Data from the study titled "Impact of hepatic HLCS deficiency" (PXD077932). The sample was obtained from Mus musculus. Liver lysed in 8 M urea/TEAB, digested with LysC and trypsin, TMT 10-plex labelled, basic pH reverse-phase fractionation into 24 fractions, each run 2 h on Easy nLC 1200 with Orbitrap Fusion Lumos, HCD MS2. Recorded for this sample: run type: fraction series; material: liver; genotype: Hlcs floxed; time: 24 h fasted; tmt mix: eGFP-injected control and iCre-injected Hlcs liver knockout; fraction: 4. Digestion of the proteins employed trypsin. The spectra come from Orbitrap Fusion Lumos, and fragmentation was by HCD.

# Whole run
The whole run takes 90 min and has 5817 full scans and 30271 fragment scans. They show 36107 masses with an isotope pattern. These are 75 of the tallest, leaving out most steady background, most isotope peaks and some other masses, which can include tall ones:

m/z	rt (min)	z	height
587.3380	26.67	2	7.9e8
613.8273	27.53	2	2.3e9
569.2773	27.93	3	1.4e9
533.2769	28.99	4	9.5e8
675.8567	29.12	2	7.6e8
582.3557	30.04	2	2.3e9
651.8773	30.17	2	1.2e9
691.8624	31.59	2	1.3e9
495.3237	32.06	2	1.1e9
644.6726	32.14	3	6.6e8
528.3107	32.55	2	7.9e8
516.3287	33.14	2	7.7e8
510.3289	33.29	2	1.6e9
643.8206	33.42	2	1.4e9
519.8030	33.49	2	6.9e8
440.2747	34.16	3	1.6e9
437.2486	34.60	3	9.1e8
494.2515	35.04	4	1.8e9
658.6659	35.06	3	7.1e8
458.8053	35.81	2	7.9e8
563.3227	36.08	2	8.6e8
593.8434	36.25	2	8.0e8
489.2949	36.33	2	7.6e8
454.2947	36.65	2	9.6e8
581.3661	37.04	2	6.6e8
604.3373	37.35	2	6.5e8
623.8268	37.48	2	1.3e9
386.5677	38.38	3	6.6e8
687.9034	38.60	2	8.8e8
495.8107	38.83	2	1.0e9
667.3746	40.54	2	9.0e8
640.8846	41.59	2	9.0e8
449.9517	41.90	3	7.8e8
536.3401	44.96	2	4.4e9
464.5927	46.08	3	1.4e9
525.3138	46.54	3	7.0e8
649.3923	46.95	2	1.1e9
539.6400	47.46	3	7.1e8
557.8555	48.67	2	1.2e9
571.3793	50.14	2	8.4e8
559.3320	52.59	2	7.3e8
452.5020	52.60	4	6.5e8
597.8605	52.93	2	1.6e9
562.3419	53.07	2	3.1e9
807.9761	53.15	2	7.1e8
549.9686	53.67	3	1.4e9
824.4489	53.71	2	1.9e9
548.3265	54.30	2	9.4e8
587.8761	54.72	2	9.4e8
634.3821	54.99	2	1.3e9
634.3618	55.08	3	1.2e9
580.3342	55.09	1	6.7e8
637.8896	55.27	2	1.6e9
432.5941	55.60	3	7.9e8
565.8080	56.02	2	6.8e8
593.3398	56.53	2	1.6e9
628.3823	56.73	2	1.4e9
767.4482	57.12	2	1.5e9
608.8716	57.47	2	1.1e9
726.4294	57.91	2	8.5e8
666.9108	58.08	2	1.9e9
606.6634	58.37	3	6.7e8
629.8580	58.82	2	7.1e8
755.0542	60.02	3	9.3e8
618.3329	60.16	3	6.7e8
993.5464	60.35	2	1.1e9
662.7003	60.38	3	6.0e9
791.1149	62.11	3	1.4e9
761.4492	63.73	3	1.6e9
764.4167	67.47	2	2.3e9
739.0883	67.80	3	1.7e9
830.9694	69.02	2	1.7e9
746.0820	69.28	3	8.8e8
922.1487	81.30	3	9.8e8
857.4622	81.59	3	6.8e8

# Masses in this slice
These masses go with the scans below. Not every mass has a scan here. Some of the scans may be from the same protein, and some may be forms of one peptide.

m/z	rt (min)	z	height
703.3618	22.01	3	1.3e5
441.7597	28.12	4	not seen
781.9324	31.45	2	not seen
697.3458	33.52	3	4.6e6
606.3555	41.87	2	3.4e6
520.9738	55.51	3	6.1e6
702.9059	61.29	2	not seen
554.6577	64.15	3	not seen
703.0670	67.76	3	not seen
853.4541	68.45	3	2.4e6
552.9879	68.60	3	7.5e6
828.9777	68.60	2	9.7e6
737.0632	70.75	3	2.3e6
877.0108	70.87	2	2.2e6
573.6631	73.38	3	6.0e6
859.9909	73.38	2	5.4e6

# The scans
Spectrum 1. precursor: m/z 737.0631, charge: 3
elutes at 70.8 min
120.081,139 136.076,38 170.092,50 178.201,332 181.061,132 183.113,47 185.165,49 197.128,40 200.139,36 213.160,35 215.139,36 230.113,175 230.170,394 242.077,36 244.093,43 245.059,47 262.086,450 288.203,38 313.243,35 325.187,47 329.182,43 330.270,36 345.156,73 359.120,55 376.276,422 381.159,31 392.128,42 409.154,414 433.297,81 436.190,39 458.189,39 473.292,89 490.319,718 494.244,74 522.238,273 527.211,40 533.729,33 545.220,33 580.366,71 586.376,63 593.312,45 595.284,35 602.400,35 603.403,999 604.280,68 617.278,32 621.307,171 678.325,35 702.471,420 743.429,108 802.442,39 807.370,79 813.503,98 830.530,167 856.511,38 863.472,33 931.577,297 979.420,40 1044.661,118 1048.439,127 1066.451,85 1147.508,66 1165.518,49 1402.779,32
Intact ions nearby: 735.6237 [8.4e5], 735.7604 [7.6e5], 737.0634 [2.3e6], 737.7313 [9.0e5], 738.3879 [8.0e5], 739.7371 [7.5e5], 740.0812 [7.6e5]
Possible identities: {"NM[+15.9949]FLVGEGDSVITQVLNK[+229.1629]": "confident, 99%"}
Fragment assignments:
m/z 120.08: imm(F)
m/z 185.17: internal LV-CO
m/z 197.13: internal IT-H2O
m/z 213.16: internal LV
m/z 215.14: internal IT
m/z 230.11: internal TQ
m/z 230.17: cleaved tag
m/z 244.09: internal GEG
m/z 245.06: b2-NH3+
m/z 262.09: b2+
m/z 329.18: internal TQV
m/z 345.16: b3-CH4SO+
m/z 359.12: internal GEGD
m/z 376.28: y1+
m/z 381.16: a3+
m/z 392.13: b3-NH3+
m/z 409.15: b3+
m/z 473.29: y2-NH3+
m/z 490.32: y2+
m/z 494.24: a4+
m/z 522.24: b4+
m/z 586.38: y3-NH3+
m/z 593.31: a5+
m/z 603.40: y3+
m/z 604.28: b5-NH3+
m/z 621.31: b5+
m/z 678.33: b6+
m/z 702.47: y4+
m/z 807.37: b7+
m/z 813.50: y5-NH3+
m/z 830.53: y5+
m/z 931.58: y6+
m/z 979.42: b9+
m/z 1044.66: y7+
m/z 1048.44: b10-H2O+
m/z 1066.45: b10+
m/z 1147.51: b11-H2O+
m/z 1165.52: b11+

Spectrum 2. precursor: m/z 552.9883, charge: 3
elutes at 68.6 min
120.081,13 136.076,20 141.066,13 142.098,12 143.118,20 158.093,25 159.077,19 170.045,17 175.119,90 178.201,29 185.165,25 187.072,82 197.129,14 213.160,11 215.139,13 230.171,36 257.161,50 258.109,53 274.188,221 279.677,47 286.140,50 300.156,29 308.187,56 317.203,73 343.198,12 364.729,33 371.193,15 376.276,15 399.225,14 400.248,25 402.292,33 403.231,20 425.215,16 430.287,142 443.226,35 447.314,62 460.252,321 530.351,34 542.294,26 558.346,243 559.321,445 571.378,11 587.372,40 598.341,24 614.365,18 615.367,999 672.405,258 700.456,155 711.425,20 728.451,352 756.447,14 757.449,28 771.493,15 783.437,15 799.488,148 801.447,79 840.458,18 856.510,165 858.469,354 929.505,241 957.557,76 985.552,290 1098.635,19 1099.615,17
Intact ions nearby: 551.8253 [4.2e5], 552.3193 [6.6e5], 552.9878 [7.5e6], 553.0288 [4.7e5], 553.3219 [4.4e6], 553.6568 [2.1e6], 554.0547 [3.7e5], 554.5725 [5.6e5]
Possible identities: {"[+229.1629]-SLQGLAGEIVGEVR": "confident, 99%"}
Fragment assignments:
m/z 158.09: y1-NH3+
m/z 159.08: internal GE-CO
m/z 175.12: y1+
m/z 185.17: internal IV-CO
m/z 187.07: internal GE
m/z 213.16: internal IV
m/z 230.17: cleaved tag
m/z 257.16: y2-NH3+
m/z 258.11: internal AGE
m/z 274.19: y2+
m/z 286.14: internal VGE
m/z 300.16: internal GEI
m/z 317.20: b1+
m/z 371.19: internal LAGE
m/z 399.23: internal GEIV
m/z 402.29: a2+
m/z 403.23: y3+
m/z 430.29: b2+
m/z 443.23: y4-NH3+
m/z 460.25: y4+
m/z 530.35: a3+
m/z 542.29: y5-NH3+
m/z 558.35: b3+
m/z 559.32: y5+
m/z 587.37: a4+
m/z 598.34: b4-NH3+
m/z 615.37: b4+
m/z 672.41: y6+
m/z 700.46: a5+
m/z 711.43: b5-NH3+
m/z 728.45: b5+
m/z 771.49: a6+
m/z 783.44: y7-H2O+
m/z 799.49: b6+
m/z 801.45: y7+
m/z 840.46: y8-H2O+
m/z 856.51: b7+
m/z 858.47: y8+
m/z 929.51: y9+
m/z 957.56: a8+
m/z 985.55: b8+
m/z 1098.64: b9+
m/z 1099.62: y11+

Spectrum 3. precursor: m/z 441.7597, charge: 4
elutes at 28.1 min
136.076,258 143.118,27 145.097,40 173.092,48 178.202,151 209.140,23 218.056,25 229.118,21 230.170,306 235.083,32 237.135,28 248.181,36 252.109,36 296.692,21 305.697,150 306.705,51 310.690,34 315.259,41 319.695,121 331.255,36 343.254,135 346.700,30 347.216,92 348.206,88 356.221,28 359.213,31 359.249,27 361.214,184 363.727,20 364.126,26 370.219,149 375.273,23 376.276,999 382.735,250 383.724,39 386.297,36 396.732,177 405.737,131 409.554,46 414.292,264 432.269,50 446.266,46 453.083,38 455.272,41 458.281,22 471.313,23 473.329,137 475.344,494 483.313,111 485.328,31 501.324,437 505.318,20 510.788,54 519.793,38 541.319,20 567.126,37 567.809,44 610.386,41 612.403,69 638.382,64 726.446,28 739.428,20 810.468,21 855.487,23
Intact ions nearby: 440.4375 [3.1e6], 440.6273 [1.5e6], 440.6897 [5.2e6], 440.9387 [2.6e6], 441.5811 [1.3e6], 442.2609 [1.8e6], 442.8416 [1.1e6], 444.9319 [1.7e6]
Possible identities: {"[+229.1629]-LASHTAVENHVK[+229.1629]": "confident, 99%"}
Fragment assignments:
m/z 145.10: internal TA-CO
m/z 173.09: internal TA
m/z 209.14: internal HV-CO
m/z 229.12: internal VE
m/z 230.17: cleaved tag
m/z 237.14: internal HV
m/z 252.11: internal NH
m/z 306.71: y3++
m/z 310.69: b4-H2O++
m/z 315.26: a1+
m/z 319.70: b4++
m/z 343.25: b1+
m/z 359.25: y1-NH3+
m/z 361.21: b5-H2O++
m/z 363.73: y4++
m/z 370.22: b5++
m/z 376.28: y1+
m/z 386.30: a2+
m/z 396.73: b6-H2O++
m/z 405.74: b6++
m/z 414.29: b2+
m/z 446.27: b7-H2O++
m/z 455.27: b7++
m/z 473.33: a3+
m/z 475.34: y2+
m/z 483.31: b3-H2O+
m/z 501.32: b3+
m/z 510.79: b8-H2O++
m/z 519.79: b8++
m/z 567.81: b9-H2O++
m/z 610.39: a4+
m/z 612.40: y3+
m/z 638.38: b4+
m/z 726.45: y4+
m/z 739.43: b5+
m/z 810.47: b6+
m/z 855.49: y5+

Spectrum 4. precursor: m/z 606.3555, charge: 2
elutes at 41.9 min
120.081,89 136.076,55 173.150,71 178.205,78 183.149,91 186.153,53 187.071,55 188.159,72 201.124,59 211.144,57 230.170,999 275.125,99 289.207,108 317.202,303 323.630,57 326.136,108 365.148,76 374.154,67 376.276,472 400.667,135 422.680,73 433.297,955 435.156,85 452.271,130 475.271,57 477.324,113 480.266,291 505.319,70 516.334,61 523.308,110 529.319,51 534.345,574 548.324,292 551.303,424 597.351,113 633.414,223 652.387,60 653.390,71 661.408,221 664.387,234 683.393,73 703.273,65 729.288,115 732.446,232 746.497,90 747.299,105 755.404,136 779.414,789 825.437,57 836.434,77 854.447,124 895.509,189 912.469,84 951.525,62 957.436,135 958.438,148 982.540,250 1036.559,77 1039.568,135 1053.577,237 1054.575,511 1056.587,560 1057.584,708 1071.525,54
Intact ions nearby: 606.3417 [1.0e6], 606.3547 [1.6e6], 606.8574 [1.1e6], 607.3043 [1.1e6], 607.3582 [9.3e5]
Possible identities: {"[+229.1629]-SYALN[+0.9840]GK[+229.1629]": "confident, 99%"}
Fragment assignments:
m/z 136.08: imm(Y)
m/z 230.17: cleaved tag
m/z 289.21: a1+
m/z 317.20: b1+
m/z 376.28: y1+
m/z 433.30: y2+
m/z 452.27: a2+
m/z 480.27: b2+
m/z 523.31: a3+
m/z 548.32: y3+
m/z 551.30: b3+
m/z 597.35: precursor-H2O++
m/z 661.41: y4+
m/z 664.39: b4+
m/z 732.45: y5+
m/z 779.41: b5+
m/z 836.43: b6+
m/z 895.51: y6+

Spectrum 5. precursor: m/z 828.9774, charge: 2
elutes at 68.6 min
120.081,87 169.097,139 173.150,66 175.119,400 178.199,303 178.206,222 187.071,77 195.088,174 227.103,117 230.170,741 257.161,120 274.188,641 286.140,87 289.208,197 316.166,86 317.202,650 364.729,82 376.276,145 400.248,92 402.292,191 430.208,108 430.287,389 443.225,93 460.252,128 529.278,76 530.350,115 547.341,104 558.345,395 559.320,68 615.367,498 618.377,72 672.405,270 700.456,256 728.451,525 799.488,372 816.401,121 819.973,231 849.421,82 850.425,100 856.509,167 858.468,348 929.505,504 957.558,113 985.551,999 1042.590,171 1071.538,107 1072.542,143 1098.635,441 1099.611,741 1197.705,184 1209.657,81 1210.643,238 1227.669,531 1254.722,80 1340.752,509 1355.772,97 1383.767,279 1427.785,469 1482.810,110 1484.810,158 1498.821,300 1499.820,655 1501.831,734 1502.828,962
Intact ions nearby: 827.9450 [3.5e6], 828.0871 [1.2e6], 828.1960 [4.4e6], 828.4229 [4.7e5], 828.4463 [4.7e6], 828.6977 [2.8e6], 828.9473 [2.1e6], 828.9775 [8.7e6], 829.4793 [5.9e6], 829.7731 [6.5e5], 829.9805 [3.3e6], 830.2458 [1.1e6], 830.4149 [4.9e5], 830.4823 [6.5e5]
Same neutral mass as scan 2, in a different charge state and at about the same time. The peaks in common include that scan's y1+, y2+, y4+, y5+, y6+, y8+, y9+ and y11+.
Possible identities: {"[+229.1629]-SLQGLAGEIVGEVR": "confident, 99%"}
Fragment assignments:
m/z 175.12: y1+
m/z 187.07: internal GE
m/z 230.17: cleaved tag
m/z 257.16: y2-NH3+
m/z 274.19: y2+
m/z 286.14: internal VGE
m/z 289.21: a1+
m/z 317.20: b1+
m/z 402.29: a2+
m/z 430.29: b2+
m/z 443.23: y4-NH3+
m/z 460.25: y4+
m/z 530.35: a3+
m/z 558.35: b3+
m/z 559.32: y5+
m/z 615.37: b4+
m/z 672.41: y6+
m/z 700.46: a5+
m/z 728.45: b5+
m/z 799.49: b6+
m/z 819.97: precursor-H2O++
m/z 856.51: b7+
m/z 858.47: y8+
m/z 929.51: y9+
m/z 957.56: a8+
m/z 985.55: b8+
m/z 1042.59: y10+
m/z 1098.64: b9+
m/z 1099.61: y11+
m/z 1197.71: b10+
m/z 1209.66: y12-H2O+
m/z 1210.64: y12-NH3+
m/z 1227.67: y12+
m/z 1254.72: b11+
m/z 1340.75: y13+
m/z 1355.77: a12+
m/z 1383.77: b12+

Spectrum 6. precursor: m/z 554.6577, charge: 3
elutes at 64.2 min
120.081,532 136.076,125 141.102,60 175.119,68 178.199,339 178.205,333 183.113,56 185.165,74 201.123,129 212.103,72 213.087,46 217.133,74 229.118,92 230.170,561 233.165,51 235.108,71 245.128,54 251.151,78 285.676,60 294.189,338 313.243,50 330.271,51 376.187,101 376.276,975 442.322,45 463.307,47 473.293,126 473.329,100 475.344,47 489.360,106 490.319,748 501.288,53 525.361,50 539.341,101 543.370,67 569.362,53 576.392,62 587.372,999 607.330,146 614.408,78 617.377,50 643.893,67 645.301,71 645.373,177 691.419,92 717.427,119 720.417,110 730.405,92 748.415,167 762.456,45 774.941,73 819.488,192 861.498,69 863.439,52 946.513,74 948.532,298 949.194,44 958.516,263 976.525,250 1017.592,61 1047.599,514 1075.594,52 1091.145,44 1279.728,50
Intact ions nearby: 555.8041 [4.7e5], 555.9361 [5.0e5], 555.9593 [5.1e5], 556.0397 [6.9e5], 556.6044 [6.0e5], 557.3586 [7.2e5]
Possible identities: {"LDFLRPFSVPNK[+229.1629]": "confident, 99%"}
Fragment assignments:
m/z 120.08: imm(F)
m/z 201.12: a2+
m/z 212.10: internal PN
m/z 217.13: internal PF-CO
m/z 229.12: b2+
m/z 230.17: cleaved tag
m/z 235.11: internal FS
m/z 245.13: internal PF
m/z 285.68: y3-NH3++
m/z 294.19: y3++
m/z 376.19: b3+
m/z 376.28: y1+
m/z 473.29: y2-NH3+
m/z 490.32: y2+
m/z 569.36: y3-H2O+
m/z 587.37: y3+
m/z 617.38: a5+
m/z 643.89: y9++
m/z 645.37: b5+
m/z 717.43: y10++
m/z 774.94: y11++
m/z 948.53: a8+
m/z 958.52: b8-H2O+
m/z 976.53: b8+
m/z 1017.59: y7+
m/z 1047.60: a9+
m/z 1075.59: b9+

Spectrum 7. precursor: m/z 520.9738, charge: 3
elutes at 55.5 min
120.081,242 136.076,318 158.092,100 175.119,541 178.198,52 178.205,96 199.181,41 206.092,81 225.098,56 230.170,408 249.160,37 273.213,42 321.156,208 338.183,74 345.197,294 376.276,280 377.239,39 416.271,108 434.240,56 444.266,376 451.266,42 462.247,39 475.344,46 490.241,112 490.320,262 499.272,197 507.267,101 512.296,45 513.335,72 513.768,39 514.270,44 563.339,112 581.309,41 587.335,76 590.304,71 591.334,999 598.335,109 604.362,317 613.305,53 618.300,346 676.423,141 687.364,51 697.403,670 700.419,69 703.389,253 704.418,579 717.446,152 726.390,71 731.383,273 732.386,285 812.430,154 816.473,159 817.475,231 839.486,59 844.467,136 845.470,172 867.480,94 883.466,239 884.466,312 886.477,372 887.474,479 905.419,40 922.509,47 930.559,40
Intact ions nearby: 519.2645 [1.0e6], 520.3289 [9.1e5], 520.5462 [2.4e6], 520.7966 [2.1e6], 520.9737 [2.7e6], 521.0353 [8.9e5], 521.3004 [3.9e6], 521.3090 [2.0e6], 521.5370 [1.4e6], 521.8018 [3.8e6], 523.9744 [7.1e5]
Possible identities: {"REGFQLLLNNK[+229.1629]": "confident, 99%"}
Fragment assignments:
m/z 120.08: imm(F)
m/z 230.17: cleaved tag
m/z 376.28: y1+
m/z 462.25: a4+
m/z 490.24: b4+
m/z 490.32: y2+
m/z 587.34: y3-NH3+
m/z 590.30: a5+
m/z 604.36: y3+
m/z 618.30: b5+
m/z 700.42: y4-NH3+
m/z 703.39: a6+
m/z 717.45: y4+
m/z 731.38: b6+
m/z 816.47: a7+
m/z 844.47: b7+

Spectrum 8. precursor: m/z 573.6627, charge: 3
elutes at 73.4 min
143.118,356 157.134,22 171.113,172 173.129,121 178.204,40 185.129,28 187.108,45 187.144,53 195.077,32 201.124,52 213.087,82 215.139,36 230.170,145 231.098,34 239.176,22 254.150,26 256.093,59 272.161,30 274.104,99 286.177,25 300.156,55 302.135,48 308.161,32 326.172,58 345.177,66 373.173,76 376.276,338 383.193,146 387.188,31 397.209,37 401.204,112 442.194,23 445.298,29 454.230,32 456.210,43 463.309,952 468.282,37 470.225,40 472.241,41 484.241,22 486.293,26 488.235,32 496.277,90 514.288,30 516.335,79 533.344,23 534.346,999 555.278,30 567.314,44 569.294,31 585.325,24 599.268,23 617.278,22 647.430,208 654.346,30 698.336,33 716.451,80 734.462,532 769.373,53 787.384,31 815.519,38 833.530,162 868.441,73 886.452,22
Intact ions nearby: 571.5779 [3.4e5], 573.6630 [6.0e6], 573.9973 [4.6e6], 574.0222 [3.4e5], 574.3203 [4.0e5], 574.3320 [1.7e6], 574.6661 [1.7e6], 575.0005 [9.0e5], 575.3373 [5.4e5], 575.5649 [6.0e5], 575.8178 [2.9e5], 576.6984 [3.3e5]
Possible identities: {"GLETIASDVVSLASK[+229.1629]": "confident, 99%"}
Fragment assignments:
m/z 143.12: a2+
m/z 157.13: internal IA-CO
m/z 171.11: b2+
m/z 173.13: internal SL-CO
m/z 185.13: internal IA
m/z 187.11: internal VS
m/z 187.14: internal TI-CO
m/z 201.12: internal SL
m/z 213.09: internal ET-H2O
m/z 215.14: internal TI
m/z 230.17: cleaved tag
m/z 231.10: internal ET
m/z 256.09: internal ASD-H2O
m/z 272.16: a3+
m/z 274.10: internal ASD
m/z 286.18: internal TIA
m/z 300.16: b3+
m/z 302.14: internal SDV
m/z 373.17: internal ASDV
m/z 376.28: y1+
m/z 383.19: b4-H2O+
m/z 387.19: internal IASD
m/z 401.20: b4+
m/z 445.30: y2-H2O+
m/z 463.31: y2+
m/z 486.29: a5+
m/z 496.28: b5-H2O+
m/z 514.29: b5+
m/z 516.34: y3-H2O+
m/z 534.35: y3+
m/z 567.31: b6-H2O+
m/z 585.33: b6+
m/z 647.43: y4+
m/z 654.35: b7-H2O+
m/z 716.45: y5-H2O+
m/z 734.46: y5+
m/z 769.37: b8-H2O+
m/z 787.38: b8+
m/z 815.52: y6-H2O+
m/z 833.53: y6+
m/z 868.44: b9-H2O+
m/z 886.45: b9+

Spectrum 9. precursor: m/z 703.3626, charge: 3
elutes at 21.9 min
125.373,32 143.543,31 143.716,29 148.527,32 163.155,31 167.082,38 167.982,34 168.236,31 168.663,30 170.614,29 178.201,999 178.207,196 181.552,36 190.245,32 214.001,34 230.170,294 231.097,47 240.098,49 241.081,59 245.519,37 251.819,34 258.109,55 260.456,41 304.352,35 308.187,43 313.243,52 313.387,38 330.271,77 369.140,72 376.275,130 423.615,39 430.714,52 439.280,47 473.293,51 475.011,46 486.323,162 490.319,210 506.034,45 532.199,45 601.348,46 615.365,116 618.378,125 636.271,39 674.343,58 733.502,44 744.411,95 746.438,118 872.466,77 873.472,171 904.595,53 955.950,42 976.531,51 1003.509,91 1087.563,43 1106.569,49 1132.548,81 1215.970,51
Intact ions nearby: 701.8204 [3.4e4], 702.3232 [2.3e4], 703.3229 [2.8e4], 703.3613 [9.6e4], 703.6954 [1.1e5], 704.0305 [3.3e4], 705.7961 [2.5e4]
Possible identities: {"K[+229.1629]QEEQMETEQQNK[+229.1629]": "probable, 95%"}
Fragment assignments:
m/z 230.17: cleaved tag
m/z 308.19: b3++
m/z 330.27: a1+
m/z 376.28: y1+
m/z 473.29: y2-NH3+
m/z 486.32: b2+
m/z 490.32: y2+
m/z 601.35: y3-NH3+
m/z 615.37: b3+
m/z 618.38: y3+
m/z 744.41: b4+
m/z 746.44: y4+
m/z 872.47: b5+
m/z 976.53: y6+
m/z 1003.51: b6+
m/z 1087.56: y7-H2O+
m/z 1132.55: b7+

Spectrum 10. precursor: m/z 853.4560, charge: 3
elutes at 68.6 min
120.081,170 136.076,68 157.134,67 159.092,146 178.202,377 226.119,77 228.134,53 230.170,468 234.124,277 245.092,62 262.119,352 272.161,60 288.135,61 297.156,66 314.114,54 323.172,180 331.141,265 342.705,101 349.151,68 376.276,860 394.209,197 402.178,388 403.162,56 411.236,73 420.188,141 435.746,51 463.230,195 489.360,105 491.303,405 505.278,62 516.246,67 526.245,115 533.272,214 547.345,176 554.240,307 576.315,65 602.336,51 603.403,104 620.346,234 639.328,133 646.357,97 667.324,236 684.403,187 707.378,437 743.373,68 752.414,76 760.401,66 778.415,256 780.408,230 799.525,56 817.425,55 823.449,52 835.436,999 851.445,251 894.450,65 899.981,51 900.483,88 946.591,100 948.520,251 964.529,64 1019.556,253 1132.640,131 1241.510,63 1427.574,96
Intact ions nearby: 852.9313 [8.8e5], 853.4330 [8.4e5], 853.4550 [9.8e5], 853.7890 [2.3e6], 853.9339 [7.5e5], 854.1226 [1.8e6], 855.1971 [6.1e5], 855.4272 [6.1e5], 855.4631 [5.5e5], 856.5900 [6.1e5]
Possible identities: {"NFSAIINPPQAC[+57.0215]ILAIGASEDK[+229.1629]": "confident, 99%"}
Fragment assignments:
m/z 120.08: imm(F)
m/z 226.12: internal PQ
m/z 228.13: internal IN
m/z 230.17: cleaved tag
m/z 234.12: a2+
m/z 245.09: b2-NH3+
m/z 262.12: b2+
m/z 272.16: internal SAI
m/z 297.16: internal PQA
m/z 323.17: internal PPQ
m/z 331.14: b3-H2O+
m/z 349.15: b3+
m/z 376.28: y1+
m/z 394.21: internal PPQA
m/z 402.18: b4-H2O+
m/z 403.16: b4-NH3+
m/z 420.19: b4+
m/z 491.30: y2+
m/z 505.28: a5+
m/z 516.25: b5-NH3+
m/z 533.27: b5+
m/z 554.24: internal PPQAC[+57.0215]
m/z 602.34: y3-H2O+
m/z 620.35: y3+
m/z 646.36: b6+
m/z 667.32: internal PPQAC[+57.0215]I
m/z 707.38: y4+
m/z 743.37: b7-NH3+
m/z 760.40: b7+
m/z 778.42: y5+
m/z 817.43: y6-H2O+
m/z 835.44: y6+
m/z 899.98: y15++
m/z 900.48: y15++ isotope
m/z 948.52: y7+
m/z 1019.56: y8+
m/z 1132.64: y9+

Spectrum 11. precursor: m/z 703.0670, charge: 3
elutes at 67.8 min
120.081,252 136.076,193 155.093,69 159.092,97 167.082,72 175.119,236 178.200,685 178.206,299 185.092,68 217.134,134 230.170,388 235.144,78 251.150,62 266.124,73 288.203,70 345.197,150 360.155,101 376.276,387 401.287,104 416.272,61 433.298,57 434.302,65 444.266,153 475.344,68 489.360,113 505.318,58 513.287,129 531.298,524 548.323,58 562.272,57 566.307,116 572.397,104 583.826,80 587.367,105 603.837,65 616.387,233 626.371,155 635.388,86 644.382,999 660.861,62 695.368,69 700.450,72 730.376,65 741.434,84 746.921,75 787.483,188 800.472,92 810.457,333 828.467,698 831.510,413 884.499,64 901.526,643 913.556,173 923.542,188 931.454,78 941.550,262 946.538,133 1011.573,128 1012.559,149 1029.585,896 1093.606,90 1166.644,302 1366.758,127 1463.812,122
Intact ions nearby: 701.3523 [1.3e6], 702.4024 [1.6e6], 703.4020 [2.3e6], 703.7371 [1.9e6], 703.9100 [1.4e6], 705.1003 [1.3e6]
Possible identities: {"[+229.1629]-DVSLPSLHQNSLWLLR": "confident, 99%"}
Fragment assignments:
m/z 159.09: imm(W)
m/z 167.08: internal PS-H2O
m/z 175.12: y1+
m/z 185.09: internal PS
m/z 230.17: cleaved tag
m/z 251.15: internal LH
m/z 266.12: internal HQ
m/z 288.20: y2+
m/z 345.20: b1+
m/z 401.29: y3+
m/z 416.27: a2+
m/z 444.27: b2+
m/z 513.29: b3-H2O+
m/z 531.30: b3+
m/z 583.83: y9++
m/z 587.37: y4+
m/z 603.84: b9++
m/z 616.39: a4+
m/z 626.37: b4-H2O+
m/z 644.38: b4+
m/z 660.86: b10++
m/z 695.37: b11-H2O++
m/z 700.45: y5+
m/z 741.43: b5+
m/z 787.48: y6+
m/z 800.47: a6+
m/z 810.46: b6-H2O+
m/z 828.47: b6+
m/z 884.50: y7-NH3+
m/z 901.53: y7+
m/z 913.56: a7+
m/z 923.54: b7-H2O+
m/z 941.55: b7+
m/z 1011.57: y8-H2O+
m/z 1012.56: y8-NH3+
m/z 1029.59: y8+
m/z 1166.64: y9+
m/z 1366.76: y11+
m/z 1463.81: y12+

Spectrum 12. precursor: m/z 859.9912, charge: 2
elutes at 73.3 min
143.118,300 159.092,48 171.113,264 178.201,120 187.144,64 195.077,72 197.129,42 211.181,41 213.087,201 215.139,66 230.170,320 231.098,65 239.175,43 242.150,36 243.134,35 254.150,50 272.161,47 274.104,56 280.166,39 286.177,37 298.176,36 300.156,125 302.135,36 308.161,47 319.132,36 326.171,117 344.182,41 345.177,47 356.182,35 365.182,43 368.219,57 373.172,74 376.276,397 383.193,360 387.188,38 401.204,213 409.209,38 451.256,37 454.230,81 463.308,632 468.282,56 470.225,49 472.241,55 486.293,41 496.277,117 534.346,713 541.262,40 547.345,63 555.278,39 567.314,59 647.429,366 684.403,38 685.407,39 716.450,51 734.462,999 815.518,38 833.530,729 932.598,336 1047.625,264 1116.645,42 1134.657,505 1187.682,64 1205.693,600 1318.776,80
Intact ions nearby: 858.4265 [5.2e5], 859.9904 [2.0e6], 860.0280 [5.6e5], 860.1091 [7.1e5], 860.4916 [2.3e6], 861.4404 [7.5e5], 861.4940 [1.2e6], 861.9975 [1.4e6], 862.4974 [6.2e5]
Same neutral mass as scan 8, in a different charge state and at about the same time. Shared peaks include that scan's b3+, b4+, y1+, y2+, y3+, y4+, y5+ and y6+.
Possible identities: {"GLETIASDVVSLASK[+229.1629]": "confident, 99%"}
Fragment assignments:
m/z 143.12: a2+
m/z 171.11: b2+
m/z 187.14: internal TI-CO
m/z 197.13: internal TI-H2O
m/z 213.09: internal ET-H2O
m/z 215.14: internal TI
m/z 230.17: cleaved tag
m/z 231.10: internal ET
m/z 243.13: internal LE
m/z 272.16: a3+
m/z 274.10: internal ASD
m/z 286.18: internal TIA
m/z 300.16: b3+
m/z 302.14: internal SDV
m/z 326.17: internal LET-H2O
m/z 344.18: internal LET
m/z 373.17: internal ASDV
m/z 376.28: y1+
m/z 383.19: b4-H2O+
m/z 387.19: internal IASD
m/z 401.20: b4+
m/z 463.31: y2+
m/z 496.28: b5-H2O+
m/z 534.35: y3+
m/z 567.31: b6-H2O+
m/z 647.43: y4+
m/z 716.45: y5-H2O+
m/z 734.46: y5+
m/z 815.52: y6-H2O+
m/z 833.53: y6+
m/z 932.60: y7+
m/z 1047.63: y8+
m/z 1116.65: y9-H2O+
m/z 1134.66: y9+
m/z 1187.68: y10-H2O+
m/z 1205.69: y10+
m/z 1318.78: y11+

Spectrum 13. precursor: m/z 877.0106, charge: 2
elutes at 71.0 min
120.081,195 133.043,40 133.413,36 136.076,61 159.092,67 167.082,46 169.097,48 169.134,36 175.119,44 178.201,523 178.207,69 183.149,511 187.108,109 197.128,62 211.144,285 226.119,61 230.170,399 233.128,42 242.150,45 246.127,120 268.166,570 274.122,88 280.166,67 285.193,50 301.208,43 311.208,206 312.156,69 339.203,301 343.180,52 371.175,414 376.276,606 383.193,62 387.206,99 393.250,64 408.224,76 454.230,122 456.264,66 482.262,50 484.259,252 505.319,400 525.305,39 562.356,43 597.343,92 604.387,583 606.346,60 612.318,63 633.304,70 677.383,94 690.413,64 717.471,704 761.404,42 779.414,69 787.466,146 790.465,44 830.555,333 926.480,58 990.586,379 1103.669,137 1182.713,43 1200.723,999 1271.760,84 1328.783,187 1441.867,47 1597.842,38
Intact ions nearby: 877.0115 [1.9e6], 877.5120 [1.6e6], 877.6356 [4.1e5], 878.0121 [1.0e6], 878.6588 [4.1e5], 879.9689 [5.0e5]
Possible identities: {"DVPLGAPLC[+57.0215]IIVEK[+229.1629]": "confident, 99%"}
Fragment assignments:
m/z 133.04: imm(C(cam))
m/z 169.10: internal AP
m/z 169.13: internal VP-CO
m/z 183.15: internal PL-CO
m/z 187.11: a2+
m/z 197.13: internal VP
m/z 211.14: internal PL
m/z 226.12: internal GAP
m/z 230.17: cleaved tag
m/z 242.15: internal LGA
m/z 246.13: internal LC[+57.0215]-CO
m/z 268.17: internal PLG
m/z 274.12: internal LC[+57.0215]
m/z 312.16: b3+
m/z 339.20: internal PLGA
m/z 371.18: internal PLC[+57.0215]
m/z 376.28: y1+
m/z 387.21: internal LC[+57.0215]I
m/z 482.26: b5+
m/z 484.26: internal PLC[+57.0215]I
m/z 505.32: y2+
m/z 597.34: internal PLC[+57.0215]II
m/z 604.39: y3+
m/z 717.47: y4+
m/z 830.56: y5+
m/z 990.59: y6+
m/z 1103.67: y7+
m/z 1182.71: y8-H2O+
m/z 1200.72: y8+
m/z 1271.76: y9+
m/z 1328.78: y10+
m/z 1441.87: y11+

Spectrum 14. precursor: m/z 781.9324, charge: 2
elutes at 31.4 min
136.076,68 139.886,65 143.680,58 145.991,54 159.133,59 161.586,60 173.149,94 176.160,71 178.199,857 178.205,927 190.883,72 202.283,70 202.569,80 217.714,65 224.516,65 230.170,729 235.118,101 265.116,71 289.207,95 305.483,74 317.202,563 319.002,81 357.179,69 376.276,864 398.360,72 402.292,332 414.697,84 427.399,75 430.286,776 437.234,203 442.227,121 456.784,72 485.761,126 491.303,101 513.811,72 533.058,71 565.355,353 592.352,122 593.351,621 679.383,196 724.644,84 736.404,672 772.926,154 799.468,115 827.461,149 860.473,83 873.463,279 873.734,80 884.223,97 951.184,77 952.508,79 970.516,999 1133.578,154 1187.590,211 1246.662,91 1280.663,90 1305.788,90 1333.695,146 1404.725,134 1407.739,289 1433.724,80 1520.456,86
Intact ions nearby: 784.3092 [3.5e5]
Possible identities: {"[+229.1629]-SIYPHGSTDK[+229.1629]": "confident, 99%"}
Fragment assignments:
m/z 136.08: imm(Y)
m/z 230.17: cleaved tag
m/z 235.12: internal PH
m/z 289.21: a1+
m/z 317.20: b1+
m/z 376.28: y1+
m/z 402.29: a2+
m/z 430.29: b2+
m/z 437.23: y6++
m/z 485.76: y7++
m/z 491.30: y2+
m/z 565.36: a3+
m/z 592.35: y3+
m/z 593.35: b3+
m/z 679.38: y4+
m/z 736.40: y5+
m/z 772.93: precursor-H2O++
m/z 799.47: a5+
m/z 827.46: b5+
m/z 873.46: y6+
m/z 952.51: y7-H2O+
m/z 970.52: y7+
m/z 1133.58: y8+
m/z 1187.59: b9+
m/z 1246.66: y9+

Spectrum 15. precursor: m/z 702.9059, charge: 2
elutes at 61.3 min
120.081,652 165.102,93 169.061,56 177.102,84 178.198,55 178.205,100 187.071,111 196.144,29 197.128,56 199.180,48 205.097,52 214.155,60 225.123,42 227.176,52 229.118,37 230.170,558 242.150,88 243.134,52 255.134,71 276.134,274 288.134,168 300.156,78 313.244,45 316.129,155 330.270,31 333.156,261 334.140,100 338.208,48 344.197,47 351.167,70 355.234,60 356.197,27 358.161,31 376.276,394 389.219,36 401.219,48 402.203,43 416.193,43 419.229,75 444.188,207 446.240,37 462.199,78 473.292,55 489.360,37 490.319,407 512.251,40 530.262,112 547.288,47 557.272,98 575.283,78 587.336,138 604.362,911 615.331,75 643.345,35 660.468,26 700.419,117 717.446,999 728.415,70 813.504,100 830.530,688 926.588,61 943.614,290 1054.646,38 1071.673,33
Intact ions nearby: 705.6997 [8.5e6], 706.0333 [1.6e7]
Against scan 7, the neutral mass is about 156.10 Da lighter. Shared peaks include scan 7's y1+, y2+, y3+ and y4+. Shifted by that mass: scan 7's b4+ to 334.14 (b3+ here), b5+ to 462.20 (b4+ here), b6+ to 575.28 (b5+ here).
Possible identities: {"EGFQLLLNNK[+229.1629]": "confident, 99%"}
Fragment assignments:
m/z 120.08: imm(F)
m/z 169.06: b2-H2O+
m/z 177.10: internal GF-CO
m/z 187.07: b2+
m/z 199.18: internal LL-CO
m/z 205.10: internal GF
m/z 214.16: internal QL-CO
m/z 227.18: internal LL
m/z 230.17: cleaved tag
m/z 242.15: internal QL
m/z 276.13: internal FQ
m/z 316.13: b3-H2O+
m/z 333.16: internal GFQ
m/z 334.14: b3+
m/z 355.23: internal QLL
m/z 376.28: y1+
m/z 389.22: internal FQL
m/z 444.19: b4-H2O+
m/z 446.24: internal GFQL
m/z 462.20: b4+
m/z 473.29: y2-NH3+
m/z 490.32: y2+
m/z 547.29: a5+
m/z 557.27: b5-H2O+
m/z 575.28: b5+
m/z 587.34: y3-NH3+
m/z 604.36: y3+
m/z 700.42: y4-NH3+
m/z 717.45: y4+
m/z 813.50: y5-NH3+
m/z 830.53: y5+
m/z 926.59: y6-NH3+
m/z 943.61: y6+
m/z 1054.65: y7-NH3+
m/z 1071.67: y7+

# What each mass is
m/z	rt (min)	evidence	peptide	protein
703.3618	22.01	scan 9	K[+229.1629]QEEQMETEQQNK[+229.1629]	Psip1
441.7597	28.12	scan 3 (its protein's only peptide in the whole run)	[+229.1629]-LASHTAVENHVK[+229.1629]	Rpia (rests on one peptide)
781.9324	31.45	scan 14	[+229.1629]-SIYPHGSTDK[+229.1629]	Psmb7
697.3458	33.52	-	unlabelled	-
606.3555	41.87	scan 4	[+229.1629]-SYALN[+0.9840]GK[+229.1629]	Rmdn3
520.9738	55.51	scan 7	REGFQLLLNNK[+229.1629]	Rmdn3
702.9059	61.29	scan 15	EGFQLLLNNK[+229.1629]	Rmdn3
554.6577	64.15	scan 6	LDFLRPFSVPNK[+229.1629]	Psmb7
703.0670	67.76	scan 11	[+229.1629]-DVSLPSLHQNSLWLLR	Ugt1a6
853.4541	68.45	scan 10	NFSAIINPPQAC[+57.0215]ILAIGASEDK[+229.1629]	Dlat
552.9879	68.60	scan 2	[+229.1629]-SLQGLAGEIVGEVR	Rmdn3
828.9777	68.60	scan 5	[+229.1629]-SLQGLAGEIVGEVR	Rmdn3
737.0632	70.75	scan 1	NM[+15.9949]FLVGEGDSVITQVLNK[+229.1629]	Psip1
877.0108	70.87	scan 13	DVPLGAPLC[+57.0215]IIVEK[+229.1629]	Dlat
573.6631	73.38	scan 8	GLETIASDVVSLASK[+229.1629]	Dlat
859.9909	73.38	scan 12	GLETIASDVVSLASK[+229.1629]	Dlat

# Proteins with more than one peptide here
- Scans 1 and 9: 2 peptides of PC4 and SFRS1-interacting protein (Psip1, Q99JF8). These scans cover residues 315-327 and 423-440 of its 528 residues.
- Scans 2, 4, 5, 7 and 15: 4 peptides of Regulator of microtubule dynamics protein 3 (Rmdn3, Q3UJU9). These scans cover residues 114-127, 258-268 and 300-306 of its 470 residues.
- Scans 6 and 14: 2 peptides of Proteasome subunit beta type-7 (Psmb7, P70195). These scans cover residues 155-164 and 226-237 of its 277 residues.
- Scans 8, 10, 12 and 13: 3 peptides of Dihydrolipoyllysine-residue acetyltransferase component of pyruvate dehydrogenase complex, mitochondrial (Dlat, Q8BMF4). These scans cover residues 282-295, 528-542 and 570-591 of its 642 residues.